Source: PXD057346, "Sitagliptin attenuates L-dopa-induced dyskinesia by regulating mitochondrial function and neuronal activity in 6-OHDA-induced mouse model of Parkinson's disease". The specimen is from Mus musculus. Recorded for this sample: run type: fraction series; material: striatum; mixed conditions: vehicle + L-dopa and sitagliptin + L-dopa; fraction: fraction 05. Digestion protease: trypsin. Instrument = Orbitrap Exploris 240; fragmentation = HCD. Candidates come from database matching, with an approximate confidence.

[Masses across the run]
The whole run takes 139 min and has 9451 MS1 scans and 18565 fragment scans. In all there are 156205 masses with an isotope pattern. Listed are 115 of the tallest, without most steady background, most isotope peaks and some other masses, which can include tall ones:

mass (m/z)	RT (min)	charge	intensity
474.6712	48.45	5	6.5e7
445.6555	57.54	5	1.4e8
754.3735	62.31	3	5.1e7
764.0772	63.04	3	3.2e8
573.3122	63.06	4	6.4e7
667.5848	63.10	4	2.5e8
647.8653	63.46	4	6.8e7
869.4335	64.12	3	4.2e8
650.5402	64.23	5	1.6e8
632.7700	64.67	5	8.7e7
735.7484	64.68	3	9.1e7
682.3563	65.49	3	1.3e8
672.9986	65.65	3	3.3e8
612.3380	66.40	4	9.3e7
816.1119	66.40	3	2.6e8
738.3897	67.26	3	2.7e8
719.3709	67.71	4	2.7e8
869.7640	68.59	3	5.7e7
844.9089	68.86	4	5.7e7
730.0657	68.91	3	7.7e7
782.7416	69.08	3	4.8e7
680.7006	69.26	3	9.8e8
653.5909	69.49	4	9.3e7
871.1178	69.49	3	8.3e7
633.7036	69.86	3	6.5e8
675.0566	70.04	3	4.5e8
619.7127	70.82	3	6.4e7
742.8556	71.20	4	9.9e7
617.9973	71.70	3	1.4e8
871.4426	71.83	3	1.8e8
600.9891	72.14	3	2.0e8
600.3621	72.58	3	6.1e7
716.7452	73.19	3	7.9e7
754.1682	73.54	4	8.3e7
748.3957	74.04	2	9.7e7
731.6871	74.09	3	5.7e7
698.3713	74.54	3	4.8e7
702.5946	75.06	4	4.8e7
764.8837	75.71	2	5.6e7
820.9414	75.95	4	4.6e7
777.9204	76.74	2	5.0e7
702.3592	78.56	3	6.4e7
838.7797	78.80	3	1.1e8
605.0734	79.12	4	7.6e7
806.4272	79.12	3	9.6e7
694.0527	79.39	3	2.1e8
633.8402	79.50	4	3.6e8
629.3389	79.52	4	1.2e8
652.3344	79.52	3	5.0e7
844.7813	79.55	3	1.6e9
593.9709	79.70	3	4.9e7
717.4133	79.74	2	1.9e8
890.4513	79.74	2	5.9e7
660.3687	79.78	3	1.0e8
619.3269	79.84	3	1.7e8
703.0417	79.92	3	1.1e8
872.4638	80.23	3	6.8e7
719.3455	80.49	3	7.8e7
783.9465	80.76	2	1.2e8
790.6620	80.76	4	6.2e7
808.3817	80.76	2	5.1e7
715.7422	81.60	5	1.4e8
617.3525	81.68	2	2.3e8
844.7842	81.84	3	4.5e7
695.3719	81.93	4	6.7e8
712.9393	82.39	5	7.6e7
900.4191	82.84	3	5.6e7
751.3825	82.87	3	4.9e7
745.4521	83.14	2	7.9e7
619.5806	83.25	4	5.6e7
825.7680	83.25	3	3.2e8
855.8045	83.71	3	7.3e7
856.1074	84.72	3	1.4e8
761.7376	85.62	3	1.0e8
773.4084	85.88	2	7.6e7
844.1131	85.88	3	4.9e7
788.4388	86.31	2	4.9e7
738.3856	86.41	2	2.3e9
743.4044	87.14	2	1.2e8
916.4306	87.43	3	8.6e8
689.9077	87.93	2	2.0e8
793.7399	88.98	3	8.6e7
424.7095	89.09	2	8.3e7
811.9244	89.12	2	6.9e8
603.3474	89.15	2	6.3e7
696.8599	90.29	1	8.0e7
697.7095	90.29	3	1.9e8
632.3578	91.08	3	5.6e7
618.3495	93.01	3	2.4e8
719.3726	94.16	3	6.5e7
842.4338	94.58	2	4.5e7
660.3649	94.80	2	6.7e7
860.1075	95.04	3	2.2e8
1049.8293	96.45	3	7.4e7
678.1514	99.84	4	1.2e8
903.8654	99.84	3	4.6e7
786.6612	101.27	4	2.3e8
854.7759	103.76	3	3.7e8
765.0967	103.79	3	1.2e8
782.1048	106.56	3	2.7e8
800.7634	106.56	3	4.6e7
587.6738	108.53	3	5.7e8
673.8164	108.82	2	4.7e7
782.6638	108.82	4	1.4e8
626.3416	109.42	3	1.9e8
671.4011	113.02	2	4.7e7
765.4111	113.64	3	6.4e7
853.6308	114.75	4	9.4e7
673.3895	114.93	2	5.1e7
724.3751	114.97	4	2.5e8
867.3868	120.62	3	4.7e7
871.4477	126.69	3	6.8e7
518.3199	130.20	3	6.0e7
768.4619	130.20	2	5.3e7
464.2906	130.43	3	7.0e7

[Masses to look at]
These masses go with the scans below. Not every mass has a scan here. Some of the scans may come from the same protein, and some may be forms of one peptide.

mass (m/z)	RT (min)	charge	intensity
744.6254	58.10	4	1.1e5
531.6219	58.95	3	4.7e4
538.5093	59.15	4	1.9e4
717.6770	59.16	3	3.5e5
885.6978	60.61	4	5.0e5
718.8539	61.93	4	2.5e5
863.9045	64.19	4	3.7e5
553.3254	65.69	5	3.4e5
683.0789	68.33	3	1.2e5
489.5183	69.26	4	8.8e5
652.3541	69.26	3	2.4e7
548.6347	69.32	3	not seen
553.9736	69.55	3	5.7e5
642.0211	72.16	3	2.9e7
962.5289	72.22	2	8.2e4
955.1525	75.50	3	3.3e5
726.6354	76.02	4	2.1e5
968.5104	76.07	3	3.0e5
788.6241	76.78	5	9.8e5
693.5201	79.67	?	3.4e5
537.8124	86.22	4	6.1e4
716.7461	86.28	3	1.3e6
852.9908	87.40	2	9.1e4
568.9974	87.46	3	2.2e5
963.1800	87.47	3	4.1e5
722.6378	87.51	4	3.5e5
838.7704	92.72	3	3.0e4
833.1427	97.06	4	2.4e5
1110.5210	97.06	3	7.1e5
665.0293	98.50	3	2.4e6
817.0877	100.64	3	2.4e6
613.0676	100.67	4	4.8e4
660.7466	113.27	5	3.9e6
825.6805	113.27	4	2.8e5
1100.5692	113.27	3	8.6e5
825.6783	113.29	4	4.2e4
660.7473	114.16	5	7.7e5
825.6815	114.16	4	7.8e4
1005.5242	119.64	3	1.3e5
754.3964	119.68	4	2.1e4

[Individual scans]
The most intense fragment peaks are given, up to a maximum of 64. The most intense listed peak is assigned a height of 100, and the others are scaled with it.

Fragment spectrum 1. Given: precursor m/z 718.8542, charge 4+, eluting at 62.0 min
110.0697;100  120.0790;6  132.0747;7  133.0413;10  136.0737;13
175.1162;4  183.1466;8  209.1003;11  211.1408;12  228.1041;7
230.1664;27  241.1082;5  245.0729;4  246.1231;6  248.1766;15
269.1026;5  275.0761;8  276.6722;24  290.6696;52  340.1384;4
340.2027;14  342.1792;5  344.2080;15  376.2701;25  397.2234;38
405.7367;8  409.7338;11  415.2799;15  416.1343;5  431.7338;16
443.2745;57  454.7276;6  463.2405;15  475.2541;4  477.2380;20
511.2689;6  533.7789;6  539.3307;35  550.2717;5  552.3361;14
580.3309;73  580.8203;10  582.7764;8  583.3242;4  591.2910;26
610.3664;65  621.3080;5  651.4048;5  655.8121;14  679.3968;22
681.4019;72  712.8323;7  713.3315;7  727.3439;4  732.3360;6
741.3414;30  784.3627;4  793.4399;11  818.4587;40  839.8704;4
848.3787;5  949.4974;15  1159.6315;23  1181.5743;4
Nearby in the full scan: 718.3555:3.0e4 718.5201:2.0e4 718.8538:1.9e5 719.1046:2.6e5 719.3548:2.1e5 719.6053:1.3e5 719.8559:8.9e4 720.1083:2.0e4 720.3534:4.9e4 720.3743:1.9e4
Peptide candidates:
1) [TMT6plex]-NVHVNC[Carbamidomethyl]LDENGMTPLMHAAYK[TMT6plex]	firm
Protein: Ankyrin repeat and MYND domain-containing protein 2 (Ankmy2, Q3TPE9)
Fragment assignments: H immonium = 110.0697 | C(cam) immonium = 133.0413 | Y immonium = 136.0737 | internal-PL-CO = 183.1466 | internal-HA = 209.1003 | internal-PL = 211.1408 | cleaved tag = 230.1664 | internal-MH-CO = 241.1082 | internal-DE = 245.0729 | internal-MH = 269.1026 | internal-NC[Carbamidomethyl] = 275.0761 | b3++ = 290.6696 | internal-MHA = 340.1384 | b4++ = 340.2027 | internal-PLM = 342.1792 | b1 = 344.2080 | y1 = 376.2701 | b5++ = 397.2234 | y5++ = 409.7338 | a2 = 415.2799 | internal-DENG = 416.1343 | b2 = 443.2745 | y6++ = 475.2541 | b6++ = 477.2380 | b7++ = 533.7789 | y2 = 539.3307 | internal-PLMHA = 550.2717 | a3 = 552.3361 | b3 = 580.3309 | b8-NH3++ = 582.7764 | b8++ = 591.2910 | y3 = 610.3664 | internal-PLMHAA = 621.3080 | a4 = 651.4048 | b9++ = 655.8121 | b4 = 679.3968 | y4 = 681.4019 | b10++ = 712.8323 | b10++ 13C = 713.3315 | b11-H2O++ = 732.3360 | b11++ = 741.3414 | b5 = 793.4399 | y5 = 818.4587 | b13-H2O++ = 848.3787 | y6 = 949.4974 | y8 = 1159.6315 | b8 = 1181.5743

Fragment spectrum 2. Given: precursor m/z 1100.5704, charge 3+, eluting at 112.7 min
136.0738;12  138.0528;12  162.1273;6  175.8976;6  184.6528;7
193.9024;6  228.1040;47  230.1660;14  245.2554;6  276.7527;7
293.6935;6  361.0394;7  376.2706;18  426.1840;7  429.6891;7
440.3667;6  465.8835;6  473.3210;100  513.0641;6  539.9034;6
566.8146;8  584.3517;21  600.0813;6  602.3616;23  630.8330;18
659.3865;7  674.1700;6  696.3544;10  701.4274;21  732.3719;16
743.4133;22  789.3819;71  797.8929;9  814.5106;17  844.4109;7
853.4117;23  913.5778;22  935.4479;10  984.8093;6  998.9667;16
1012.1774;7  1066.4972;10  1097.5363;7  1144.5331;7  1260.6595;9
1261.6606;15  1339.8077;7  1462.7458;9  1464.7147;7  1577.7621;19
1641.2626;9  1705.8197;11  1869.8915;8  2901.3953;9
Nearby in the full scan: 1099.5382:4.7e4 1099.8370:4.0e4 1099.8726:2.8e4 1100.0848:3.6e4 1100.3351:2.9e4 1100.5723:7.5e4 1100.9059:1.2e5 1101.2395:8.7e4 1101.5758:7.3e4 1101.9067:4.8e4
Peptide candidates:
1) [TMT6plex]-ERLDQLFEMADQYQYQVVLVEPK[TMT6plex]	firm
Protein: 2',3'-cyclic-nucleotide 3'-phosphodiesterase (Cnp, P16330)
Fragment assignments: Y immonium = 136.0738 | cleaved tag = 230.1660 | y1 = 376.2706 | y2 = 473.3210 | y3-H2O = 584.3517 | y3 = 602.3616 | b8++ = 630.8330 | b9++ = 696.3544 | y4 = 701.4274 | b4 = 743.4133 | b11++ = 789.3819 | y5 = 814.5106 | b12-H2O++ = 844.4109 | b12++ = 853.4117 | y6 = 913.5778 | b14++ = 998.9667 | b16++ = 1144.5331 | b8 = 1260.6595 | b10 = 1462.7458 | b11 = 1577.7621 | b12 = 1705.8197

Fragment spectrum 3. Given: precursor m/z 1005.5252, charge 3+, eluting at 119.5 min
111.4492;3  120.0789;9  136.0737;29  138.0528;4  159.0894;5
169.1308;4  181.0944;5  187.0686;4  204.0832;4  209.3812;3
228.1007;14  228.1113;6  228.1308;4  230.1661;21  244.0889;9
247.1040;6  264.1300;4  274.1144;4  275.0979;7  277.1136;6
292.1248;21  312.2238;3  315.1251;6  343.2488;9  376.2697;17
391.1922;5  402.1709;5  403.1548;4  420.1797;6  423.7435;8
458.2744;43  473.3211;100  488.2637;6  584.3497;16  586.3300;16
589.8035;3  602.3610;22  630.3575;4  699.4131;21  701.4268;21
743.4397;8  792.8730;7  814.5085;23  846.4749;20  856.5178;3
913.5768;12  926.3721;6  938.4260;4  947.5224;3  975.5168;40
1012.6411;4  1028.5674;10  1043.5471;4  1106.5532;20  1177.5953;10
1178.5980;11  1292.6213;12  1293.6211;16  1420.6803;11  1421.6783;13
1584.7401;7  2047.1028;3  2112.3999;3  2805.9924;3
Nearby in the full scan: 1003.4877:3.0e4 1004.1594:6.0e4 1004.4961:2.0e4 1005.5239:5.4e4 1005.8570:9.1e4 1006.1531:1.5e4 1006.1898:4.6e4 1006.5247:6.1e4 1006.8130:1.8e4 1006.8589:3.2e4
Compared with scan 2, this peptide measures about 285.14 Da lighter. The peaks in common include scan 2's y1, y2, y3, y4, y5 and y6. Shifted by that mass: scan 2's b4 to 458.2744 (b2 here), b8 to 975.5168 (b6 here), b10 to 1177.5953 (b8 here), b11 to 1292.6213 (b9 here), b12 to 1420.6803 (b10 here).
Peptide candidates:
1) [TMT6plex]-LDQLFEMADQYQYQVVLVEPK[TMT6plex]	firm
Protein: 2',3'-cyclic-nucleotide 3'-phosphodiesterase (Cnp, P16330)
Fragment assignments: F immonium = 120.0789 | Y immonium = 136.0737 | internal-AD = 187.0686 | internal-QV = 228.1308 | cleaved tag = 230.1661 | internal-DQ = 244.0889 | internal-QY-CO = 264.1300 | internal-FE = 277.1136 | internal-QY = 292.1248 | internal-VVL = 312.2238 | internal-ADQ = 315.1251 | b1 = 343.2488 | y1 = 376.2697 | internal-YQV = 391.1922 | internal-QYQ = 420.1797 | b2 = 458.2744 | y2 = 473.3211 | y3-H2O = 584.3497 | b3 = 586.3300 | y3 = 602.3610 | b4 = 699.4131 | y4 = 701.4268 | y5 = 814.5085 | b5 = 846.4749 | y6 = 913.5768 | a6 = 947.5224 | b6 = 975.5168 | y7 = 1012.6411 | b7 = 1106.5532 | b8 = 1177.5953 | b8 13C = 1178.5980 | b9 = 1292.6213 | b9 13C = 1293.6211 | b10 = 1420.6803 | b10 13C = 1421.6783

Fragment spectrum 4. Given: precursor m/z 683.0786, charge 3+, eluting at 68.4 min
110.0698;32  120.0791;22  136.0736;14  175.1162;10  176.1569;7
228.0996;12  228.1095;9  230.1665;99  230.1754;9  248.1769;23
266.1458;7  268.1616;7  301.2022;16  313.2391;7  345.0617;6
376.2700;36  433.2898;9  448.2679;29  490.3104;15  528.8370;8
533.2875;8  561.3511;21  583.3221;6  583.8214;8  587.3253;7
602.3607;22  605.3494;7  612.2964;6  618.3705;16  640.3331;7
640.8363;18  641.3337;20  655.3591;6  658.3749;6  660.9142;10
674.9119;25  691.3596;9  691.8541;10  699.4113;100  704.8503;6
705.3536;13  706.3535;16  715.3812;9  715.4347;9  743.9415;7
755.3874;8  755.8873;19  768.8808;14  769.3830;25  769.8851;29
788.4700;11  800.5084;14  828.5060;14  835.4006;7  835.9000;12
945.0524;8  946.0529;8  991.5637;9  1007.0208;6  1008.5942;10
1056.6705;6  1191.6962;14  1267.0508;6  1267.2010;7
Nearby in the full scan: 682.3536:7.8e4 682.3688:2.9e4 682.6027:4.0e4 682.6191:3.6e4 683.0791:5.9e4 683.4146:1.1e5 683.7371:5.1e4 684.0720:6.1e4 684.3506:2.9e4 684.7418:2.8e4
Peptide candidates:
1) [TMT6plex]-AFIGPIYK[TMT6plex]PPEK[TMT6plex]	firm
Protein: NEDD4-binding protein 2-like 2 (N4bp2l2, Q8JZS6)
Fragment assignments: F immonium = 120.0791 | Y immonium = 136.0736 | cleaved tag = 230.1665 | internal-IGP = 268.1616 | b1 = 301.2022 | y1 = 376.2700 | b2 = 448.2679 | y5++ = 528.8370 | b3 = 561.3511 | y3 = 602.3607 | b4 = 618.3705 | b8++ = 674.9119 | y4 = 699.4113 | y9++ = 743.9415 | a6 = 800.5084 | b6 = 828.5060 | b7 = 991.5637 | y5 = 1056.6705

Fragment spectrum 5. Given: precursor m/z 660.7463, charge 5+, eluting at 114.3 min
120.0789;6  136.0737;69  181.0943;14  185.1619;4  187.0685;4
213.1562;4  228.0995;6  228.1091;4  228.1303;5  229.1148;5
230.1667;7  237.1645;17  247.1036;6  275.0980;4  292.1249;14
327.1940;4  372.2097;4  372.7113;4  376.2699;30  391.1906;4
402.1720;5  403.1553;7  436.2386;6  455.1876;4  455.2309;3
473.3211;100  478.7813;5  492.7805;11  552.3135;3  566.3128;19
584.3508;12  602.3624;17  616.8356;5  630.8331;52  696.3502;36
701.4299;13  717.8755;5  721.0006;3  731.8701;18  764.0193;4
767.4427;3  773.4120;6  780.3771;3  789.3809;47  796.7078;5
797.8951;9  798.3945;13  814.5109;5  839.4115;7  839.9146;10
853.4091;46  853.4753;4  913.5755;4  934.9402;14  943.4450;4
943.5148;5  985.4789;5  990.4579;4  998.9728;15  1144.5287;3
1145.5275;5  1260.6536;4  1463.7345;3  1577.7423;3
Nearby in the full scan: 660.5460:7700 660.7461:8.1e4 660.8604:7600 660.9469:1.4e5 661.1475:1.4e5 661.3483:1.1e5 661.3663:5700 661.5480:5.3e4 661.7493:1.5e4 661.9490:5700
The same neutral mass as scan 2, in a different charge state, but 2 min later. Recurring here: scan 2's b14++, b16++, y1, y2, y3, y4, y5 and y6.
Peptide candidates:
1) [TMT6plex]-ERLDQLFEMADQYQYQVVLVEPK[TMT6plex]	firm
Protein: 2',3'-cyclic-nucleotide 3'-phosphodiesterase (Cnp, P16330)
Fragment assignments: F immonium = 120.0789 | Y immonium = 136.0737 | internal-VL-CO = 185.1619 | internal-AD = 187.0685 | internal-VL = 213.1562 | internal-QV = 228.1303 | internal-LD = 229.1148 | cleaved tag = 230.1667 | y2++ = 237.1645 | internal-QY = 292.1249 | b4++ = 372.2097 | y1 = 376.2699 | internal-YQV = 391.1906 | b5++ = 436.2386 | internal-YQY = 455.1876 | y2 = 473.3211 | b6++ = 492.7805 | b7++ = 566.3128 | y3-H2O = 584.3508 | y3 = 602.3624 | b8++ = 630.8331 | b9++ = 696.3502 | y4 = 701.4299 | b10++ = 731.8701 | b11-H2O++ = 780.3771 | b11++ = 789.3809 | y5 = 814.5109 | b12++ = 853.4091 | y6 = 913.5755 | b13++ = 934.9402 | b14-NH3++ = 990.4579 | b14++ = 998.9728 | b16++ = 1144.5287 | b8 = 1260.6536

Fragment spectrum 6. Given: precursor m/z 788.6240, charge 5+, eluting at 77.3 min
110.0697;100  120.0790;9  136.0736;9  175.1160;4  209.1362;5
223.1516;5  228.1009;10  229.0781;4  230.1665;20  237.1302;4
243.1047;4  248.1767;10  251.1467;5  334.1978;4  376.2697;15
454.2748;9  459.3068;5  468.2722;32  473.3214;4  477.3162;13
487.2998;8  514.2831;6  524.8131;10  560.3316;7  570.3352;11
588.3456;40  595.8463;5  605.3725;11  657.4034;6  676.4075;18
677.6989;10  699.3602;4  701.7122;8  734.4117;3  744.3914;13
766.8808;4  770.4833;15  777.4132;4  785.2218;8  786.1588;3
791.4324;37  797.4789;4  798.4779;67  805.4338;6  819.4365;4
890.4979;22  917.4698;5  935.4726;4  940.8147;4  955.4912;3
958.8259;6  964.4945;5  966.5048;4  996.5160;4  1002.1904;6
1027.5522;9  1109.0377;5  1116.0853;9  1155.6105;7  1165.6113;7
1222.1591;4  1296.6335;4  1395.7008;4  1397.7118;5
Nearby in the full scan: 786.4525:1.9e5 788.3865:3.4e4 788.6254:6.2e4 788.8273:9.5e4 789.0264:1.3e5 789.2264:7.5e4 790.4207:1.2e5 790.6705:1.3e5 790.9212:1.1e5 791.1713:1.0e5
Peptide candidates:
1) [TMT6plex]-SGLTPLHLAAQEDRVNVAEVLVNQGAHVDAQTK[TMT6plex]	firm
Protein: 480-kDa ankyrinG (Ank3, W6PPR4)
Fragment assignments: H immonium = 110.0697 | internal-HV-CO = 209.1362 | internal-LH-CO = 223.1516 | cleaved tag = 230.1665 | internal-HV = 237.1302 | internal-NQ = 243.1047 | internal-LH = 251.1467 | y1 = 376.2697 | a3 = 459.3068 | b7++ = 468.2722 | y2 = 477.3162 | b3 = 487.2998 | y7++ = 514.2831 | b8++ = 524.8131 | b9++ = 560.3316 | b4-H2O = 570.3352 | b4 = 588.3456 | b10++ = 595.8463 | y3 = 605.3725 | y4 = 676.4075 | b17+++ = 677.6989 | y11++ = 699.3602 | b19+++ = 744.3914 | a6 = 770.4833 | b20+++ = 777.4132 | precursor-NH3^5 = 785.2218 | y5 = 791.4324 | b6 = 798.4779 | y13++ = 805.4338 | y6 = 890.4979 | y24+++ = 940.8147 | y25+++ = 964.4945 | b16++ = 966.5048 | y26+++ = 1002.1904 | y7 = 1027.5522 | b19++ = 1116.0853 | y9 = 1155.6105 | b20++ = 1165.6113 | b21++ = 1222.1591 | y11 = 1397.7118

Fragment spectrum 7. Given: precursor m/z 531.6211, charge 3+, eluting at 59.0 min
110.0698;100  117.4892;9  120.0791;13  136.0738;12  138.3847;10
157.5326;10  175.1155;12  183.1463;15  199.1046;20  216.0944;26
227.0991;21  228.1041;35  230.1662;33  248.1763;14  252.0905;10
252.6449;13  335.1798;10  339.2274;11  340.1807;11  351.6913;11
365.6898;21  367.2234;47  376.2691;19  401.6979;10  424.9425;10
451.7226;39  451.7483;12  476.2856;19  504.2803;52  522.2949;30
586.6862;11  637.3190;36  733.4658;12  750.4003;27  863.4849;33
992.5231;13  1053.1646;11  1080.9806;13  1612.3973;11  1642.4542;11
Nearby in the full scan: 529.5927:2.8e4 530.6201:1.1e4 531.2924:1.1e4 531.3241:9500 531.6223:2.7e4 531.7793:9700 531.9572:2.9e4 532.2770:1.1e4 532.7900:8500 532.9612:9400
Peptide candidates:
1) [TMT6plex]-HHPELLDLFSR	firm
Protein: Inhibitor of Bruton tyrosine kinase (Ibtk, Q6ZPR6)
Fragment assignments: H immonium = 110.0698 | F immonium = 120.0791 | y1 = 175.1155 | internal-PE-CO = 199.1046 | internal-PE = 227.0991 | cleaved tag = 230.1662 | b2++ = 252.6449 | a1 = 339.2274 | internal-PEL = 340.1807 | b4++ = 365.6898 | b1 = 367.2234 | a2 = 476.2856 | b2 = 504.2803 | y4 = 522.2949 | y5 = 637.3190 | y6 = 750.4003 | y7 = 863.4849 | y8 = 992.5231

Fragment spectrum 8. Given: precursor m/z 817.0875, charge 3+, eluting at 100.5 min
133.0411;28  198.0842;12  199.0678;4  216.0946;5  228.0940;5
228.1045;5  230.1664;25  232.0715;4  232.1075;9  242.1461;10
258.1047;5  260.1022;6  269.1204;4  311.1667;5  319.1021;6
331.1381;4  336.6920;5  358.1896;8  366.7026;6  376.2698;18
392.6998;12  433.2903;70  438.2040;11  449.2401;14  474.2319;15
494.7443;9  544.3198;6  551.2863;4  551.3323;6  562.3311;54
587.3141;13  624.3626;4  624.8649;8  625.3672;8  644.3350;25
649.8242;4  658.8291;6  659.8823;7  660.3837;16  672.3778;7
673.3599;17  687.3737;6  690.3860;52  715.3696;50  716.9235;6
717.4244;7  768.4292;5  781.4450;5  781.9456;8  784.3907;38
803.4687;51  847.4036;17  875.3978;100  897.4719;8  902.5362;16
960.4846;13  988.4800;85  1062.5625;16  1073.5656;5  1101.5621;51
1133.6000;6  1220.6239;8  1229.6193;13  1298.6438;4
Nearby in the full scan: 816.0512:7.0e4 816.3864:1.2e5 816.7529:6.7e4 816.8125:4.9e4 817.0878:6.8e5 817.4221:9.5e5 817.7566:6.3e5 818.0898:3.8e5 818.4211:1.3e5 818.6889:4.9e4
Peptide candidates:
1) [TMT6plex]-EDLGAC[Carbamidomethyl]LLQSAC[Carbamidomethyl]VLQEGK[TMT6plex]	firm
Protein: Cytochrome c oxidase assembly factor 5 (Coa5, Q99M07)
Fragment assignments: C(cam) immonium = 133.0411 | internal-QS-H2O = 198.0842 | internal-QS = 216.0946 | cleaved tag = 230.1664 | internal-AC[Carbamidomethyl] = 232.0715 | internal-C[Carbamidomethyl]V-CO = 232.1075 | internal-LQ = 242.1461 | internal-QE = 258.1047 | internal-C[Carbamidomethyl]V = 260.1022 | internal-SAC[Carbamidomethyl] = 319.1021 | internal-AC[Carbamidomethyl]V = 331.1381 | y4-H2O++ = 336.6920 | y1 = 376.2698 | y2 = 433.2903 | b2 = 474.2319 | y3-H2O = 544.3198 | y3 = 562.3311 | b3 = 587.3141 | b4 = 644.3350 | y4-H2O = 672.3778 | y4-NH3 = 673.3599 | a5 = 687.3737 | y4 = 690.3860 | b5 = 715.3696 | y5 = 803.4687 | a6 = 847.4036 | b6 = 875.3978 | y6 = 902.5362 | a7 = 960.4846 | b7 = 988.4800 | y7 = 1062.5625 | a8 = 1073.5656 | b8 = 1101.5621 | y8 = 1133.6000 | y9 = 1220.6239 | b9 = 1229.6193 | b10-H2O = 1298.6438

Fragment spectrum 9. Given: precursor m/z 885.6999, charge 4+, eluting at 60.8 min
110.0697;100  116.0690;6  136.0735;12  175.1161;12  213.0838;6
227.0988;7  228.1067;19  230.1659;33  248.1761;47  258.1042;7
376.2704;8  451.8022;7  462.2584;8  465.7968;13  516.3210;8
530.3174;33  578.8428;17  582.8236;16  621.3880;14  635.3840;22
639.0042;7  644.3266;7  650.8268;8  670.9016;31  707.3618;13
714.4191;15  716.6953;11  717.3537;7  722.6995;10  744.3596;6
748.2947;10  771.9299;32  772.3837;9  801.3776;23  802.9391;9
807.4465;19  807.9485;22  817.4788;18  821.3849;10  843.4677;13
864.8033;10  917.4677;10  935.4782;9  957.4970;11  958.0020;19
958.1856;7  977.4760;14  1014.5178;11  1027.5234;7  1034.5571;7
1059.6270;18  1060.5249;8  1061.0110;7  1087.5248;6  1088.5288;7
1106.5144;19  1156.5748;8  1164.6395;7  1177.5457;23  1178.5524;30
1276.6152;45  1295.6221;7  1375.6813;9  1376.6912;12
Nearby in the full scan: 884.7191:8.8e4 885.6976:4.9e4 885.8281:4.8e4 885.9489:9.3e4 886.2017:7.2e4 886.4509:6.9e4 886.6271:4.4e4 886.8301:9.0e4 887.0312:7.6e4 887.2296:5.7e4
Peptide candidates:
1) [TMT6plex]-K[TMT6plex]LTEEPLASDAANDNHVVAEGVTEESLSR	firm
Protein: Tetratricopeptide repeat protein 39C (Ttc39c, Q8VE09)
Fragment assignments: H immonium = 110.0697 | y1 = 175.1161 | internal-EP = 227.0988 | cleaved tag = 230.1659 | internal-DAA = 258.1042 | y4 = 462.2584 | b4++ = 465.7968 | b5++ = 530.3174 | b6++ = 578.8428 | b7++ = 635.3840 | b8++ = 670.9016 | b9++ = 714.4191 | b10++ = 771.9299 | b11++ = 807.4465 | b11++ 13C = 807.9485 | y7 = 821.3849 | b14++ = 957.4970 | b14++ 13C = 958.0020 | y9 = 977.4760 | b15++ = 1014.5178 | b5 = 1059.6270 | y10 = 1106.5144 | y11 = 1177.5457 | y11 13C = 1178.5524 | y12 = 1276.6152 | y13 = 1375.6813 | y13 13C = 1376.6912

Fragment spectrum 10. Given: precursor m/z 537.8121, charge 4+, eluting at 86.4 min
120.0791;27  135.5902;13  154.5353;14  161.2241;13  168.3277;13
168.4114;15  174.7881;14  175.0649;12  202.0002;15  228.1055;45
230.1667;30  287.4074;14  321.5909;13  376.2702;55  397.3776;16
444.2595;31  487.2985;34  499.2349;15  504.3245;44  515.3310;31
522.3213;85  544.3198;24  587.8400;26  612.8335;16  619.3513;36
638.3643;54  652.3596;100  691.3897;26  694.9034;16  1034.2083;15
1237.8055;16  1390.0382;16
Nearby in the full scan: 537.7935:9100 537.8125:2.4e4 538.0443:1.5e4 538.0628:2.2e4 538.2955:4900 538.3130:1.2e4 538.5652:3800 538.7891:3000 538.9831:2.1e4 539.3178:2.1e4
Peptide candidates:
1) [TMT6plex]-DVLEK[TMT6plex]MELLDQK[TMT6plex]	firm
Protein: Galectin (Gm49486, E9QAC6)
Fragment assignments: cleaved tag = 230.1667 | y1 = 376.2702 | b2 = 444.2595 | y2-NH3 = 487.2985 | y2 = 504.3245 | b5++ = 522.3213 | b6++ = 587.8400 | y3 = 619.3513 | b7++ = 652.3596

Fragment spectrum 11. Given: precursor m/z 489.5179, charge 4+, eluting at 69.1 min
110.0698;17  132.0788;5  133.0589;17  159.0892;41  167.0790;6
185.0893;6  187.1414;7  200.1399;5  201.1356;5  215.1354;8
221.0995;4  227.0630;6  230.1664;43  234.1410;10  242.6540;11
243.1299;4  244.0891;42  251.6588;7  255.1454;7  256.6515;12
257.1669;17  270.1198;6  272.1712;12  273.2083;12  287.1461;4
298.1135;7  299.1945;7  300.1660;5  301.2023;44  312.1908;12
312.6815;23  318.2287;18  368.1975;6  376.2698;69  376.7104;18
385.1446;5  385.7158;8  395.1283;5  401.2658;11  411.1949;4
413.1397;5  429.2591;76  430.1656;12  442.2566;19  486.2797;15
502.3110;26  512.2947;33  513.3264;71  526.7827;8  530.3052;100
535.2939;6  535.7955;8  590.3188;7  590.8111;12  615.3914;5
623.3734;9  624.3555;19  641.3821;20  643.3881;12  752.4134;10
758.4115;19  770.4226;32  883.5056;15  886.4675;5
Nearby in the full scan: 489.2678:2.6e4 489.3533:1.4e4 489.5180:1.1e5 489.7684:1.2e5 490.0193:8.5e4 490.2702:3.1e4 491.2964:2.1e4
Peptide candidates:
1) [TMT6plex]-AQTLDQWLEQHK[TMT6plex]	firm
Protein: NmrA-like family domain-containing protein 1 (Nmral1, Q8K2T1)
Fragment assignments: H immonium = 110.0698 | W immonium = 159.0892 | internal-TL-CO = 187.1414 | internal-TL = 215.1354 | cleaved tag = 230.1664 | internal-LE = 243.1299 | internal-DQ = 244.0891 | y2++ = 257.1669 | internal-WL-CO = 272.1712 | a1 = 273.2083 | internal-WL = 300.1660 | b1 = 301.2023 | y3-NH3++ = 312.6815 | y1 = 376.2698 | y4-H2O++ = 376.7104 | y4++ = 385.7158 | a2 = 401.2658 | b2 = 429.2591 | internal-DQW = 430.1656 | y5++ = 442.2566 | a3 = 502.3110 | b3-H2O = 512.2947 | y2 = 513.3264 | y6-NH3++ = 526.7827 | b3 = 530.3052 | y6++ = 535.2939 | y7-H2O++ = 590.3188 | y7-NH3++ = 590.8111 | a4 = 615.3914 | y3-H2O = 623.3734 | y3-NH3 = 624.3555 | y3 = 641.3821 | b4 = 643.3881 | y4-H2O = 752.4134 | b5 = 758.4115 | y4 = 770.4226 | y5 = 883.5056 | b6 = 886.4675

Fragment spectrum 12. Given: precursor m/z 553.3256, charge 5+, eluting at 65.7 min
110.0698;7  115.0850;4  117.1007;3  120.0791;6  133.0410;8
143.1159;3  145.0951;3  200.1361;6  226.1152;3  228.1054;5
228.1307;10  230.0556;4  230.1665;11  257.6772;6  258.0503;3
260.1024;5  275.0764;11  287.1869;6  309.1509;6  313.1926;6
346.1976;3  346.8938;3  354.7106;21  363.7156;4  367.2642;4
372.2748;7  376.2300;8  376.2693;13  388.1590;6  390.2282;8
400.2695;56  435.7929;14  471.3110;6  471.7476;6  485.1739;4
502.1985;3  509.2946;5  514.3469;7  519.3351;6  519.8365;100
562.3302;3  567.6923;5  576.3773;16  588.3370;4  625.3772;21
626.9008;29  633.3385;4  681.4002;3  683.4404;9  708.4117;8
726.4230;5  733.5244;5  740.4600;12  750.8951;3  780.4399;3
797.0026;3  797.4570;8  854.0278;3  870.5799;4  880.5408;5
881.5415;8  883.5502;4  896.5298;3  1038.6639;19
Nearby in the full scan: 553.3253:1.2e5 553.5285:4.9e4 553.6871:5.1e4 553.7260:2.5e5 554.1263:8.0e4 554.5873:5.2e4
Peptide candidates:
1) [TMT6plex]-GLPQTAVC[Carbamidomethyl]NLNITLPAHK[TMT6plex]K[TMT6plex]	firm
Protein: 480-kDa ankyrinG (Ank3, W6PPR4)
Fragment assignments: H immonium = 110.0698 | C(cam) immonium = 133.0410 | internal-NL-CO = 200.1361 | internal-PQ = 226.1152 | internal-NL = 228.1307 | cleaved tag = 230.1665 | internal-VC[Carbamidomethyl] = 260.1024 | internal-C[Carbamidomethyl]N = 275.0764 | b1 = 287.1869 | y5+++ = 346.8938 | y2++ = 367.2642 | a2 = 372.2748 | y1 = 376.2693 | internal-C[Carbamidomethyl]NL = 388.1590 | b2 = 400.2695 | y3++ = 435.7929 | y4++ = 471.3110 | internal-C[Carbamidomethyl]NLN = 502.1985 | y5++ = 519.8365 | y6++ = 576.3773 | b4 = 625.3772 | y7++ = 626.9008 | y8++ = 683.4404 | b5-H2O = 708.4117 | b5 = 726.4230 | y2 = 733.5244 | y9++ = 740.4600 | b6-NH3 = 780.4399 | y10++ = 797.0026 | b6 = 797.4570 | y11++ = 854.0278 | y3 = 870.5799 | b7 = 896.5298 | y5 = 1038.6639

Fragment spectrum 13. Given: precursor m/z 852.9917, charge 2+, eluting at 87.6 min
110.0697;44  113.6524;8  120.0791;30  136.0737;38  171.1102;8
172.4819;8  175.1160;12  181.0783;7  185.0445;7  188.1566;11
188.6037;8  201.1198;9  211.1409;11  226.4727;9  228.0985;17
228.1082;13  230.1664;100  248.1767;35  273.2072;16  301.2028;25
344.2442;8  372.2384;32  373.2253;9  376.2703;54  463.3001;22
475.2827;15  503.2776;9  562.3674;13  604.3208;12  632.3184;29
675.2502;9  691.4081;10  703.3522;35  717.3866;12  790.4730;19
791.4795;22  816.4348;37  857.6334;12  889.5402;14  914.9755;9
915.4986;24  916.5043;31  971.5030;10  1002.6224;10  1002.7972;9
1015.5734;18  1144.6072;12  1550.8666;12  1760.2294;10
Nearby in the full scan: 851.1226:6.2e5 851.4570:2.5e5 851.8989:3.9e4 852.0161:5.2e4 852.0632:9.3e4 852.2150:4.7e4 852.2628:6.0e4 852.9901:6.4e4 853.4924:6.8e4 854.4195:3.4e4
Peptide candidates:
1) [TMT6plex]-AAMEALVVEVSK[TMT6plex]	firm
Protein: ATP-dependent RNA helicase A (Dhx9, O70133)
Fragment assignments: cleaved tag = 230.1664 | a1 = 273.2072 | b1 = 301.2028 | a2 = 344.2442 | b2 = 372.2384 | y1 = 376.2703 | y2 = 463.3001 | a3 = 475.2827 | b3 = 503.2776 | y3 = 562.3674 | a4 = 604.3208 | b4 = 632.3184 | y4 = 691.4081 | b5 = 703.3522 | y5 = 790.4730 | b6 = 816.4348 | y6 = 889.5402 | b7 = 915.4986 | y7 = 1002.6224

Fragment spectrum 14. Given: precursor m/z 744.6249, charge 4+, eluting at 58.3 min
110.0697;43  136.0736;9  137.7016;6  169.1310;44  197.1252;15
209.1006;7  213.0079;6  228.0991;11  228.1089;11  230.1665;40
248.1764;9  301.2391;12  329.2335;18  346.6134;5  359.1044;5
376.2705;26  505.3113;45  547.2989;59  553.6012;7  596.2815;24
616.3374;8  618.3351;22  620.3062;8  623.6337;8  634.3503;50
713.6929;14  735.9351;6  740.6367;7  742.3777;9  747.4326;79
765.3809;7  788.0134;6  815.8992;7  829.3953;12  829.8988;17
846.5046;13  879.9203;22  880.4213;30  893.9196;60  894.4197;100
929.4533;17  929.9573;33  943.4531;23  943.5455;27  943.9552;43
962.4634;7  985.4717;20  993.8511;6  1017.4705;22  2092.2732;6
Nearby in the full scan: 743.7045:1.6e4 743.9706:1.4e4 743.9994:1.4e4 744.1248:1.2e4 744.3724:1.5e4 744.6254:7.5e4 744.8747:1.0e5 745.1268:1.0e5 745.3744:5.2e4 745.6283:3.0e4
Peptide candidates:
1) [TMT6plex]-VW[Dioxidation]AHYEERPVEEVM[Oxidation]PVLEEK[TMT6plex]	good
Protein: Staphylococcal nuclease domain-containing protein 1 (Snd1, Q78PY7)
Fragment assignments: H immonium = 110.0697 | Y immonium = 136.0736 | internal-PV-CO = 169.1310 | internal-PV = 197.1252 | internal-AH = 209.1006 | cleaved tag = 230.1665 | a1 = 301.2391 | b1 = 329.2335 | y1 = 376.2705 | y2 = 505.3113 | b2 = 547.2989 | b12+++ = 596.2815 | y3-H2O = 616.3374 | b3 = 618.3351 | y3 = 634.3503 | y4 = 747.4326 | b11++ = 829.3953 | b11++ 13C = 829.8988 | y5 = 846.5046 | b12++ = 893.9196 | b12++ 13C = 894.4197 | b13++ = 943.4531 | y6 = 943.5455 | b13++ 13C = 943.9552

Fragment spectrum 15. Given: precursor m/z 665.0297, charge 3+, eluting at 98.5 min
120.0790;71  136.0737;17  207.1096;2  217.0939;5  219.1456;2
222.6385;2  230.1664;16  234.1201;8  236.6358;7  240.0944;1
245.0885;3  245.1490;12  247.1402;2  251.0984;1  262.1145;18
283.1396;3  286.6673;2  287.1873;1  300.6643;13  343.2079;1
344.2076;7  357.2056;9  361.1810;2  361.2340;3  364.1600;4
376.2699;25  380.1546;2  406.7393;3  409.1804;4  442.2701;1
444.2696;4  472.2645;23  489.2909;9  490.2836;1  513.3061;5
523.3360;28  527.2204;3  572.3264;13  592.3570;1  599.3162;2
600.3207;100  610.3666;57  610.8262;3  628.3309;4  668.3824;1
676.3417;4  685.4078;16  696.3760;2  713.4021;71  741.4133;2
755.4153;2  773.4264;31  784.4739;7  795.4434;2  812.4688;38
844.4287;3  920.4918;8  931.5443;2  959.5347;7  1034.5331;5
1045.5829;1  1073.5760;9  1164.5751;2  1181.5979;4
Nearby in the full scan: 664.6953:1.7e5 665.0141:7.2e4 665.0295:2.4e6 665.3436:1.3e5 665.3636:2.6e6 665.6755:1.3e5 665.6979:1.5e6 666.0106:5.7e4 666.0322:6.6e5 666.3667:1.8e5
Peptide candidates:
1) [TMT6plex]-GGQQLVFNFYSFK[TMT6plex]	firm
Protein: 480-kDa ankyrinG (Ank3, W6PPR4)
Fragment assignments: F immonium = 120.0790 | Y immonium = 136.0737 | internal-VF-CO = 219.1456 | cleaved tag = 230.1664 | internal-FN-CO = 234.1201 | internal-VF = 247.1402 | internal-YS = 251.0984 | internal-FN = 262.1145 | b1 = 287.1873 | b2 = 344.2076 | internal-VFN = 361.1810 | y1 = 376.2699 | internal-FNF = 409.1804 | a3 = 444.2696 | b3 = 472.2645 | y2 = 523.3360 | a4 = 572.3264 | y3-H2O = 592.3570 | b4 = 600.3207 | y3 = 610.3666 | a5 = 685.4078 | b5-NH3 = 696.3760 | b5 = 713.4021 | y4-H2O = 755.4153 | y4 = 773.4264 | a6 = 784.4739 | b6-NH3 = 795.4434 | b6 = 812.4688 | y5 = 920.4918 | a7 = 931.5443 | b7 = 959.5347 | y6 = 1034.5331 | a8 = 1045.5829 | b8 = 1073.5760 | y7-NH3 = 1164.5751 | y7 = 1181.5979

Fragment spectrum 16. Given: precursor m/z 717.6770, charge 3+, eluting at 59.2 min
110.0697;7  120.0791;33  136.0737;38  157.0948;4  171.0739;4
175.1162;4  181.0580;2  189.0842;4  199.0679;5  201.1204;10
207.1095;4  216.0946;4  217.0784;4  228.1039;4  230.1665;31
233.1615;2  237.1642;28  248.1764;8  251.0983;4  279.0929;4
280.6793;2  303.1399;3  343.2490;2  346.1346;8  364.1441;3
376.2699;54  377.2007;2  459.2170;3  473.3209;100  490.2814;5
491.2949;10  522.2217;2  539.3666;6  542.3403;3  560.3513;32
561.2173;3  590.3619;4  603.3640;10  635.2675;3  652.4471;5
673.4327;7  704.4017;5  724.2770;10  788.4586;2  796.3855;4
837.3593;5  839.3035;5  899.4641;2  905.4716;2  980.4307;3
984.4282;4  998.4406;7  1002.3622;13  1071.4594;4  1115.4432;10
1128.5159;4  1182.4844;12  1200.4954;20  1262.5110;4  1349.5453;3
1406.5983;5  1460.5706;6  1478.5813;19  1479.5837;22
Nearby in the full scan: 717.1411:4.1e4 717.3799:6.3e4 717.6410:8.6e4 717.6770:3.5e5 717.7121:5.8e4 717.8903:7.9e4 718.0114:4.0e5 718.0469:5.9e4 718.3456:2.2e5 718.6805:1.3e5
Peptide candidates:
1) ESFLYRSDSDYDLSPK[TMT6plex]	firm
Protein: Phosphodiesterase (Pde4b, B1AWC9)
Fragment assignments: F immonium = 120.0791 | Y immonium = 136.0737 | a2 = 189.0842 | b2-H2O = 199.0679 | internal-LS = 201.1204 | b2 = 217.0784 | cleaved tag = 230.1665 | y2++ = 237.1642 | internal-DY-CO = 251.0983 | internal-DY = 279.0929 | y3++ = 280.6793 | b3-H2O = 346.1346 | b3 = 364.1441 | y1 = 376.2699 | b4-H2O = 459.2170 | y2 = 473.3209 | internal-YRSD = 522.2217 | y3-H2O = 542.3403 | y3 = 560.3513 | y4 = 673.4327 | y5 = 788.4586 | b6 = 796.3855 | b8-H2O = 980.4307 | b8 = 998.4406 | b10-H2O = 1182.4844 | b10 = 1200.4954 | b12-H2O = 1460.5706 | b12 = 1478.5813 | b12 13C = 1479.5837

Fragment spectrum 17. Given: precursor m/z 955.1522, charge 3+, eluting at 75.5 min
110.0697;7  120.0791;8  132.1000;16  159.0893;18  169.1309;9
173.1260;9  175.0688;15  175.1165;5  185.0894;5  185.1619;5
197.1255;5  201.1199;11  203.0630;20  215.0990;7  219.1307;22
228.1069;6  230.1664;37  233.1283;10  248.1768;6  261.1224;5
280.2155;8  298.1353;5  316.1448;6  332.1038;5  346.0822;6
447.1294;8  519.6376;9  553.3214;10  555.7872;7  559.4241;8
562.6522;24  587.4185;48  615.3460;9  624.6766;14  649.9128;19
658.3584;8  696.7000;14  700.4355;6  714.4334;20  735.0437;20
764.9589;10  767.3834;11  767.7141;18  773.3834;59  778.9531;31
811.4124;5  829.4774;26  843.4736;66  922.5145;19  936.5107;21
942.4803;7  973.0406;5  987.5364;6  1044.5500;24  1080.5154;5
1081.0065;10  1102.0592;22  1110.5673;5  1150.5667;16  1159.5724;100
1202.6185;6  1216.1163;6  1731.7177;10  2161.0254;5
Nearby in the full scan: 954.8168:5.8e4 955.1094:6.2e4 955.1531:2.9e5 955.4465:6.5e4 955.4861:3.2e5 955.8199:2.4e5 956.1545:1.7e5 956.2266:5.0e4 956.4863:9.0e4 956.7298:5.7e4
Peptide candidates:
1) [TMT6plex]-K[TMT6plex]PK[TMT6plex]QEEEEWTDDDLVDSL	firm
Protein: Cyclin-H (Ccnh, Q61458)
Fragment assignments: y1 = 132.1000 | W immonium = 159.0893 | internal-DS-CO = 175.0688 | y2-H2O = 201.1199 | internal-DS = 203.0630 | internal-VD = 215.0990 | y2 = 219.1307 | cleaved tag = 230.1664 | y3-H2O = 316.1448 | internal-TDD = 332.1038 | internal-DDD = 346.0822 | internal-TDDD = 447.1294 | a1 = 559.4241 | b1 = 587.4185 | b5++ = 649.9128 | b6++ = 714.4334 | b7++ = 778.9531 | b8++ = 843.4736 | b9++ = 936.5107 | b11++ = 1044.5500 | b12++ = 1102.0592 | b13-H2O++ = 1150.5667 | b13++ = 1159.5724 | b14++ = 1216.1163

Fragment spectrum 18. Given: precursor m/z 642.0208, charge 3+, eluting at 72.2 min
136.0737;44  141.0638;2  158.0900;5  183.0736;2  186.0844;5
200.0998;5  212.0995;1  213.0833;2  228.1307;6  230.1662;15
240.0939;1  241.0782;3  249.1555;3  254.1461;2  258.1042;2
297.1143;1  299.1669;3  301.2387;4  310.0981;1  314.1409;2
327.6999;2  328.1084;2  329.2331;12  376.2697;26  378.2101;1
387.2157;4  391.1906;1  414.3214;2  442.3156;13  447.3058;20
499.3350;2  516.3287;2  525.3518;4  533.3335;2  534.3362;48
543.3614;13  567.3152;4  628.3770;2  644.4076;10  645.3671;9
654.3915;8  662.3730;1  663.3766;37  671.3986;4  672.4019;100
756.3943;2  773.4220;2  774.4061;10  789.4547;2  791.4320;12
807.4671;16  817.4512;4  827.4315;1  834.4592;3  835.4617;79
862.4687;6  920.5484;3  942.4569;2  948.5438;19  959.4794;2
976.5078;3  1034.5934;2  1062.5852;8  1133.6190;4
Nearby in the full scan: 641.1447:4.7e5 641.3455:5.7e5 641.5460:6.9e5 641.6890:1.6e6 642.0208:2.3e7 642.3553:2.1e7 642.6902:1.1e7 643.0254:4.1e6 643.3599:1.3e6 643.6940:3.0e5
Peptide candidates:
1) [TMT6plex]-VITEYLNAQESAK[TMT6plex]	firm
Protein: Staphylococcal nuclease domain-containing protein 1 (Snd1, Q78PY7)
Fragment assignments: Y immonium = 136.0737 | internal-NA-CO = 158.0900 | internal-NA = 186.0844 | internal-AQ = 200.0998 | internal-LN = 228.1307 | cleaved tag = 230.1662 | internal-QE-H2O = 240.0939 | internal-QE = 258.1042 | internal-LNA = 299.1669 | a1 = 301.2387 | internal-NAQ = 314.1409 | b1 = 329.2331 | y1 = 376.2697 | y5-H2O++ = 387.2157 | internal-YLN = 391.1906 | a2 = 414.3214 | b2 = 442.3156 | y2 = 447.3058 | y3-H2O = 516.3287 | b3-H2O = 525.3518 | y3 = 534.3362 | b3 = 543.3614 | a4 = 644.4076 | y4-H2O = 645.3671 | b4-H2O = 654.3915 | y4 = 663.3766 | b4 = 672.4019 | y5-H2O = 773.4220 | y5-NH3 = 774.4061 | y5 = 791.4320 | a5 = 807.4671 | b5-H2O = 817.4512 | b5 = 835.4617 | y6 = 862.4687 | a6 = 920.5484 | b6 = 948.5438 | y7-NH3 = 959.4794 | y7 = 976.5078 | a7 = 1034.5934 | b7 = 1062.5852 | b8 = 1133.6190

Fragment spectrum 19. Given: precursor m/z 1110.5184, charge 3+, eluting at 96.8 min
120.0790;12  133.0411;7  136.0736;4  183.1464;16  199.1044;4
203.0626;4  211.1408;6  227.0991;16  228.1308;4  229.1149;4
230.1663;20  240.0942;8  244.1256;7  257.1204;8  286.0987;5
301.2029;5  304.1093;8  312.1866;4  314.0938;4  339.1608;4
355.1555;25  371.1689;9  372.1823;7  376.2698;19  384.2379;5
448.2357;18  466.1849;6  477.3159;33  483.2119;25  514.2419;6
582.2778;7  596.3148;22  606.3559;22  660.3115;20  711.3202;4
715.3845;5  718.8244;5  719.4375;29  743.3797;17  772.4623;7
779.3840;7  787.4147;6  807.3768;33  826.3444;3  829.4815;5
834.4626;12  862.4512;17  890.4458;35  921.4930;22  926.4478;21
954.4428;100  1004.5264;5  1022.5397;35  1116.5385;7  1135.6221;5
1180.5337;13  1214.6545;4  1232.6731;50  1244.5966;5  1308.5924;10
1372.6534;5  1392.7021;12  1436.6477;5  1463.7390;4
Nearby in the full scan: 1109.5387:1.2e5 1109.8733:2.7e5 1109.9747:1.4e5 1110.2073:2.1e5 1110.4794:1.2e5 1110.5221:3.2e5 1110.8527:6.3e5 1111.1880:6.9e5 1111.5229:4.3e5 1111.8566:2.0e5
Peptide candidates:
1) [TMT6plex]-AM[Oxidation]PDFFPEQQVEDSAC[Carbamidomethyl]PITSDLETK[TMT6plex]	firm
Protein: 480-kDa ankyrinG (Ank3, W6PPR4)
Fragment assignments: F immonium = 120.0790 | C(cam) immonium = 133.0411 | internal-PI-CO = 183.1464 | internal-PE-CO = 199.1044 | internal-DS = 203.0626 | internal-PI = 211.1408 | internal-PE = 227.0991 | internal-QV = 228.1308 | internal-VE = 229.1149 | cleaved tag = 230.1663 | internal-QQ = 257.1204 | internal-TSD-H2O = 286.0987 | b1 = 301.2029 | internal-TSD = 304.1093 | internal-PIT = 312.1866 | internal-PEQ = 355.1555 | internal-C[Carbamidomethyl]PI = 371.1689 | y1 = 376.2698 | b2-CH4SO = 384.2379 | b2 = 448.2357 | y2 = 477.3159 | internal-PEQQ = 483.2119 | internal-PITSD = 514.2419 | internal-PEQQV = 582.2778 | b4-CH4SO = 596.3148 | y3 = 606.3559 | b4 = 660.3115 | internal-PEQQVE = 711.3202 | y4 = 719.4375 | b5-CH4SO = 743.3797 | a5 = 779.3840 | b5 = 807.3768 | y5 = 834.4626 | b6-CH4SO = 890.4458 | y6 = 921.4930 | a6 = 926.4478 | b6 = 954.4428 | y7-H2O = 1004.5264 | y7 = 1022.5397 | b8-CH4SO = 1116.5385 | y8 = 1135.6221 | b8 = 1180.5337 | y9-H2O = 1214.6545 | y9 = 1232.6731 | b9-CH4SO = 1244.5966 | b9 = 1308.5924 | b10-CH4SO = 1372.6534 | y10 = 1392.7021 | b10 = 1436.6477 | y11 = 1463.7390

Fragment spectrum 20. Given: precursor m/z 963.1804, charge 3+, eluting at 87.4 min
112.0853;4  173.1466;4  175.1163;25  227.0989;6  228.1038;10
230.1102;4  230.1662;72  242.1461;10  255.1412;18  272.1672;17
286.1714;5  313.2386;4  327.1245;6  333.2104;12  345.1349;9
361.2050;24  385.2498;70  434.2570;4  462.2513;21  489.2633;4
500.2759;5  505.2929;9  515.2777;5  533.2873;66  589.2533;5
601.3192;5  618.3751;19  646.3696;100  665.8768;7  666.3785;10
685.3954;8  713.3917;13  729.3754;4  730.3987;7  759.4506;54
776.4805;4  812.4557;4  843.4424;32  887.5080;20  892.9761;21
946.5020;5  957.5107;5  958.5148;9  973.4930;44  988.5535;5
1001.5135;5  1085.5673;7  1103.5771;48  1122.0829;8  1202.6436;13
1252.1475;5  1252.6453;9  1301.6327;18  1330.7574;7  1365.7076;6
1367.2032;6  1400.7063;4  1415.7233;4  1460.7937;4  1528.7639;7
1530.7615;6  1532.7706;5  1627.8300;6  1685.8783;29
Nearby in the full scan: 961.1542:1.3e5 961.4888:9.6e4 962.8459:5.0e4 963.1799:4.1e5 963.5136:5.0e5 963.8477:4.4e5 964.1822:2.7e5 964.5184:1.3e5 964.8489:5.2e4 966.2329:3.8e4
Peptide candidates:
1) [TMT6plex]-MTAILQTDVPEEK[TMT6plex]PFQTDLPR	firm
Protein: 480-kDa ankyrinG (Ank3, W6PPR4)
Fragment assignments: R-NH3 immonium = 112.0853 | y1 = 175.1163 | internal-PE = 227.0989 | internal-QT = 230.1102 | cleaved tag = 230.1662 | internal-LQ = 242.1461 | y2-NH3 = 255.1412 | y2 = 272.1672 | internal-TAI = 286.1714 | internal-QTD-H2O = 327.1245 | a1 = 333.2104 | internal-QTD = 345.1349 | b1 = 361.2050 | y3 = 385.2498 | a2 = 434.2570 | b2 = 462.2513 | y4 = 500.2759 | a3 = 505.2929 | b3-H2O = 515.2777 | b3 = 533.2873 | internal-PFQTD = 589.2533 | y5 = 601.3192 | a4 = 618.3751 | b4 = 646.3696 | y9++ = 665.8768 | y9++ 13C = 666.3785 | internal-PEEK[TMT6plex] = 713.3917 | y6 = 729.3754 | y10++ = 730.3987 | b5 = 759.4506 | y12++ = 843.4424 | b6 = 887.5080 | y13++ = 892.9761 | precursor-NH3+++ = 957.5107 | y8 = 973.4930 | b7 = 988.5535 | b8-H2O = 1085.5673 | b8 = 1103.5771 | b9 = 1202.6436 | b18++ = 1252.1475 | b18++ 13C = 1252.6453 | y9 = 1330.7574 | y12 = 1685.8783

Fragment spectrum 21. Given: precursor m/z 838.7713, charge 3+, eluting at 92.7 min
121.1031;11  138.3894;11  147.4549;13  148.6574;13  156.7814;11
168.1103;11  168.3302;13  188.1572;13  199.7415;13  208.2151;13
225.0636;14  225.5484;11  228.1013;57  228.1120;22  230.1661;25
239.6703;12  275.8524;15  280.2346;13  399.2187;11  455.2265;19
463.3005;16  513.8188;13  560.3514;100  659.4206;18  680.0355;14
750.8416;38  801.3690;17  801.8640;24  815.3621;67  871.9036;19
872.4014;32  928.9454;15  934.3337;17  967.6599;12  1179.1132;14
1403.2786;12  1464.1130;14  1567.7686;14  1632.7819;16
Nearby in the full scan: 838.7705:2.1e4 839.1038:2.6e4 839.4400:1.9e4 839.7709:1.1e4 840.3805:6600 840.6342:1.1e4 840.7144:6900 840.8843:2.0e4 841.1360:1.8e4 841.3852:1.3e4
Peptide candidates:
1) [TMT6plex]-SSYARDSMMIEELLVPSK[TMT6plex]	good
Protein: 480-kDa ankyrinG (Ank3, W6PPR4)
Fragment assignments: cleaved tag = 230.1661 | b6++ = 455.2265 | y2 = 463.3005 | y3 = 560.3514 | y4 = 659.4206 | b11++ = 750.8416 | b12++ = 815.3621 | b13++ = 871.9036 | b13++ 13C = 872.4014

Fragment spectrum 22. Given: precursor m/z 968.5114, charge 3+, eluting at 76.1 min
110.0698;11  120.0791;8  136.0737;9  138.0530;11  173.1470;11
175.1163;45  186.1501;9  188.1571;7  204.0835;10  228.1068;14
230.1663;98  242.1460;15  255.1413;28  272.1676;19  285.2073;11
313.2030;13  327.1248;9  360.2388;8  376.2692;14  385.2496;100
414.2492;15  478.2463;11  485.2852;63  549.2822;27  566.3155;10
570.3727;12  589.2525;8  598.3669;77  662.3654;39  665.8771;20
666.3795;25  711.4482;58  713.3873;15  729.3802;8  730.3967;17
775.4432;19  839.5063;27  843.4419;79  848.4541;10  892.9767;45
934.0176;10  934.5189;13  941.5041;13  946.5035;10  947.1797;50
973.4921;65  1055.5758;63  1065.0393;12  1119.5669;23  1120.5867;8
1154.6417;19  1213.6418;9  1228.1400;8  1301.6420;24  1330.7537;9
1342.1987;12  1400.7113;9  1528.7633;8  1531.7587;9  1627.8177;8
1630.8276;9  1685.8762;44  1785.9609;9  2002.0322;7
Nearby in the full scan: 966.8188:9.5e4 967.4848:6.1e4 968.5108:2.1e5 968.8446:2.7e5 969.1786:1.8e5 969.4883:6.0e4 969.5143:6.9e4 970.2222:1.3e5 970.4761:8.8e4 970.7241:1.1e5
Compared with scan 20, the neutral mass is about 15.99 Da heavier. The peaks in common include that scan's y6, y8, y9, y9++, y10++, y12, y12++ and y13++. Moved by the same mass: scan 20's b2 to 478.2463, b3 to 549.2822, b4 to 662.3654, b5 to 775.4432, b8 to 1119.5669.
Peptide candidates:
1) [TMT6plex]-M[Oxidation]TAILQTDVPEEK[TMT6plex]PFQTDLPR	firm
Protein: 480-kDa ankyrinG (Ank3, W6PPR4)
Fragment assignments: F immonium = 120.0791 | y1 = 175.1163 | cleaved tag = 230.1663 | internal-LQ = 242.1460 | y2-NH3 = 255.1413 | y2 = 272.1676 | y3 = 385.2496 | b2-CH4SO = 414.2492 | b2 = 478.2463 | b3-CH4SO = 485.2852 | b3 = 549.2822 | internal-PFQTD = 589.2525 | b4-CH4SO = 598.3669 | b4 = 662.3654 | y9++ = 665.8771 | y9++ 13C = 666.3795 | b5-CH4SO = 711.4482 | internal-PEEK[TMT6plex] = 713.3873 | y6 = 729.3802 | y10++ = 730.3967 | b5 = 775.4432 | b6-CH4SO = 839.5063 | y12++ = 843.4419 | y13++ = 892.9767 | precursor-CH4SO+++ = 947.1797 | y8 = 973.4921 | b8-CH4SO = 1055.5758 | y16++ = 1065.0393 | b8 = 1119.5669 | b9-CH4SO = 1154.6417 | y19++ = 1213.6418 | y9 = 1330.7537 | y12 = 1685.8762

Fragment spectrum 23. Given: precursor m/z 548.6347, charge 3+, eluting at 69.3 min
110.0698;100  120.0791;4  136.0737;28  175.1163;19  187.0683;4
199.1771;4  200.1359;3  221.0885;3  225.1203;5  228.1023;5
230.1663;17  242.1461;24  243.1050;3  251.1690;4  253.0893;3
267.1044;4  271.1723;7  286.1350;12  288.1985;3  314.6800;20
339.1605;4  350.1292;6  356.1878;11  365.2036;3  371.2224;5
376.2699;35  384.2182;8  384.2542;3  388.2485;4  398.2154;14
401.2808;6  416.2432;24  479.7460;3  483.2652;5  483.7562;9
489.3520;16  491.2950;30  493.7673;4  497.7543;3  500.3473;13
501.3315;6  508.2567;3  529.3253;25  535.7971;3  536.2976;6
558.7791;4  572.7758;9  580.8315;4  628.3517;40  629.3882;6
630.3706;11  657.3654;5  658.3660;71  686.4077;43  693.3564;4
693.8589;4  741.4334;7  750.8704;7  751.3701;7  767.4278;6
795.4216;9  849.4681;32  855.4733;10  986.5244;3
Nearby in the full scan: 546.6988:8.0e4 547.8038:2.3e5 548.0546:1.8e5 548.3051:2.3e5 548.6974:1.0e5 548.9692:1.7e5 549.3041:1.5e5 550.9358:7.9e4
Peptide candidates:
1) [TMT6plex]-WIEHYGEVLIR	firm
Protein: Oxysterol-binding protein (Osbpl7, A2A716)
Fragment assignments: H immonium = 110.0698 | Y immonium = 136.0737 | y1 = 175.1163 | internal-GE = 187.0683 | internal-YG = 221.0885 | cleaved tag = 230.1663 | internal-EH = 267.1044 | y2-NH3 = 271.1723 | internal-GEV = 286.1350 | y2 = 288.1985 | internal-YGE = 350.1292 | y3-NH3 = 384.2542 | a1 = 388.2485 | b4++ = 398.2154 | y3 = 401.2808 | b1 = 416.2432 | b5++ = 479.7460 | y8++ = 493.7673 | y4 = 500.3473 | a2 = 501.3315 | b6++ = 508.2567 | b2 = 529.3253 | b7++ = 572.7758 | y5 = 629.3882 | a3 = 630.3706 | b3 = 658.3660 | y6 = 686.4077 | a4 = 767.4278 | b4 = 795.4216 | y7 = 849.4681 | y8 = 986.5244

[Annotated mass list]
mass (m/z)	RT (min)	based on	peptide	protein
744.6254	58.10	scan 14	[TMT6plex]-VW[Dioxidation]AHYEERPVEEVM[Oxidation]PVLEEK[TMT6plex]	Snd1
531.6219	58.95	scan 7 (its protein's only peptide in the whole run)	[TMT6plex]-HHPELLDLFSR	Ibtk (rests on one peptide)
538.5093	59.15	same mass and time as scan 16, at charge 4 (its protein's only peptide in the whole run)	ESFLYRSDSDYDLSPK[TMT6plex]	Pde4b (rests on one peptide)
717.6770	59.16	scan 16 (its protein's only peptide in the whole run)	ESFLYRSDSDYDLSPK[TMT6plex]	Pde4b (rests on one peptide)
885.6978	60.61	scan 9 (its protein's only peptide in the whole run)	[TMT6plex]-K[TMT6plex]LTEEPLASDAANDNHVVAEGVTEESLSR	Ttc39c (rests on one peptide)
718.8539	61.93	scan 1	[TMT6plex]-NVHVNC[Carbamidomethyl]LDENGMTPLMHAAYK[TMT6plex]	Ankmy2
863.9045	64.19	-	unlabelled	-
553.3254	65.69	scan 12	[TMT6plex]-GLPQTAVC[Carbamidomethyl]NLNITLPAHK[TMT6plex]K[TMT6plex]	Ank3
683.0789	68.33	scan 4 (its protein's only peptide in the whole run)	[TMT6plex]-AFIGPIYK[TMT6plex]PPEK[TMT6plex]	N4bp2l2 (rests on one peptide)
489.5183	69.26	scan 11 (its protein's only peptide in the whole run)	[TMT6plex]-AQTLDQWLEQHK[TMT6plex]	Nmral1 (rests on one peptide)
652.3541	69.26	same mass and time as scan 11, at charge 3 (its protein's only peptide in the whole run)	[TMT6plex]-AQTLDQWLEQHK[TMT6plex]	Nmral1 (rests on one peptide)
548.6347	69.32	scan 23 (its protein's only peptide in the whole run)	[TMT6plex]-WIEHYGEVLIR	Osbpl7 (rests on one peptide)
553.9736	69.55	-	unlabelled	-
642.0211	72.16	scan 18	[TMT6plex]-VITEYLNAQESAK[TMT6plex]	Snd1
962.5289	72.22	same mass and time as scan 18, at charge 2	[TMT6plex]-VITEYLNAQESAK[TMT6plex]	Snd1
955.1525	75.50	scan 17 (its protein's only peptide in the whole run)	[TMT6plex]-K[TMT6plex]PK[TMT6plex]QEEEEWTDDDLVDSL	Ccnh (rests on one peptide)
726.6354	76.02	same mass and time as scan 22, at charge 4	[TMT6plex]-M[Oxidation]TAILQTDVPEEK[TMT6plex]PFQTDLPR	Ank3
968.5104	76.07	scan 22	[TMT6plex]-M[Oxidation]TAILQTDVPEEK[TMT6plex]PFQTDLPR	Ank3
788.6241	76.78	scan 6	[TMT6plex]-SGLTPLHLAAQEDRVNVAEVLVNQGAHVDAQTK[TMT6plex]	Ank3
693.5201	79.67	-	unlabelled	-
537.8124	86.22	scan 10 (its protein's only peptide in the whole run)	[TMT6plex]-DVLEK[TMT6plex]MELLDQK[TMT6plex]	Galectin (E9QAC6) (rests on one peptide)
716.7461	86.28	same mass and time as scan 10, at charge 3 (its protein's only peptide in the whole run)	[TMT6plex]-DVLEK[TMT6plex]MELLDQK[TMT6plex]	Galectin (E9QAC6) (rests on one peptide)
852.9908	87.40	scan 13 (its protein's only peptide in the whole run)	[TMT6plex]-AAMEALVVEVSK[TMT6plex]	Dhx9 (rests on one peptide)
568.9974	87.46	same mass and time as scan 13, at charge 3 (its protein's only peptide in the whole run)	[TMT6plex]-AAMEALVVEVSK[TMT6plex]	Dhx9 (rests on one peptide)
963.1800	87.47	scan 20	[TMT6plex]-MTAILQTDVPEEK[TMT6plex]PFQTDLPR	Ank3
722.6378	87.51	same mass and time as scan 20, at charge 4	[TMT6plex]-MTAILQTDVPEEK[TMT6plex]PFQTDLPR	Ank3
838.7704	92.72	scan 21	[TMT6plex]-SSYARDSMMIEELLVPSK[TMT6plex]	Ank3
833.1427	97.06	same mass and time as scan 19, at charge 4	[TMT6plex]-AM[Oxidation]PDFFPEQQVEDSAC[Carbamidomethyl]PITSDLETK[TMT6plex]	Ank3
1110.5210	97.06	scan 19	[TMT6plex]-AM[Oxidation]PDFFPEQQVEDSAC[Carbamidomethyl]PITSDLETK[TMT6plex]	Ank3
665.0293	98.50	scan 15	[TMT6plex]-GGQQLVFNFYSFK[TMT6plex]	Ank3
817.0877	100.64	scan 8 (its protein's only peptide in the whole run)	[TMT6plex]-EDLGAC[Carbamidomethyl]LLQSAC[Carbamidomethyl]VLQEGK[TMT6plex]	Coa5 (rests on one peptide)
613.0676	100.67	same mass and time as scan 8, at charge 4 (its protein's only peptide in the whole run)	[TMT6plex]-EDLGAC[Carbamidomethyl]LLQSAC[Carbamidomethyl]VLQEGK[TMT6plex]	Coa5 (rests on one peptide)
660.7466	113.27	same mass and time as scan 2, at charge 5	[TMT6plex]-ERLDQLFEMADQYQYQVVLVEPK[TMT6plex]	Cnp
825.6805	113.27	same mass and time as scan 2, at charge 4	[TMT6plex]-ERLDQLFEMADQYQYQVVLVEPK[TMT6plex]	Cnp
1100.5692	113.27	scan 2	[TMT6plex]-ERLDQLFEMADQYQYQVVLVEPK[TMT6plex]	Cnp
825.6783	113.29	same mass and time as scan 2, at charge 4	[TMT6plex]-ERLDQLFEMADQYQYQVVLVEPK[TMT6plex]	Cnp
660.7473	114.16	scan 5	[TMT6plex]-ERLDQLFEMADQYQYQVVLVEPK[TMT6plex]	Cnp
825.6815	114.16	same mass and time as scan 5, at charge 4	[TMT6plex]-ERLDQLFEMADQYQYQVVLVEPK[TMT6plex]	Cnp
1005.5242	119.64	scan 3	[TMT6plex]-LDQLFEMADQYQYQVVLVEPK[TMT6plex]	Cnp
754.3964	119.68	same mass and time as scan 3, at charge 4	[TMT6plex]-LDQLFEMADQYQYQVVLVEPK[TMT6plex]	Cnp

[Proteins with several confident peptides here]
- Scans 2, 3 and 5: 2 peptides of 2',3'-cyclic-nucleotide 3'-phosphodiesterase (Cnp, P16330). These scans cover residues 128-150 of its 420 residues.
- Scans 6, 12, 15, 19, 20, 21 and 22: 6 peptides of 480-kDa ankyrinG (Ank3, W6PPR4). These scans cover residues 696-728, 928-945, 1379-1391, 1423-1441, 1914-1934 and 2809-2833 of its 4332 residues.
- Scans 14 and 18: 2 peptides of Staphylococcal nuclease domain-containing protein 1 (Snd1, Q78PY7). These scans cover residues 657-676 and 874-886 of its 910 residues.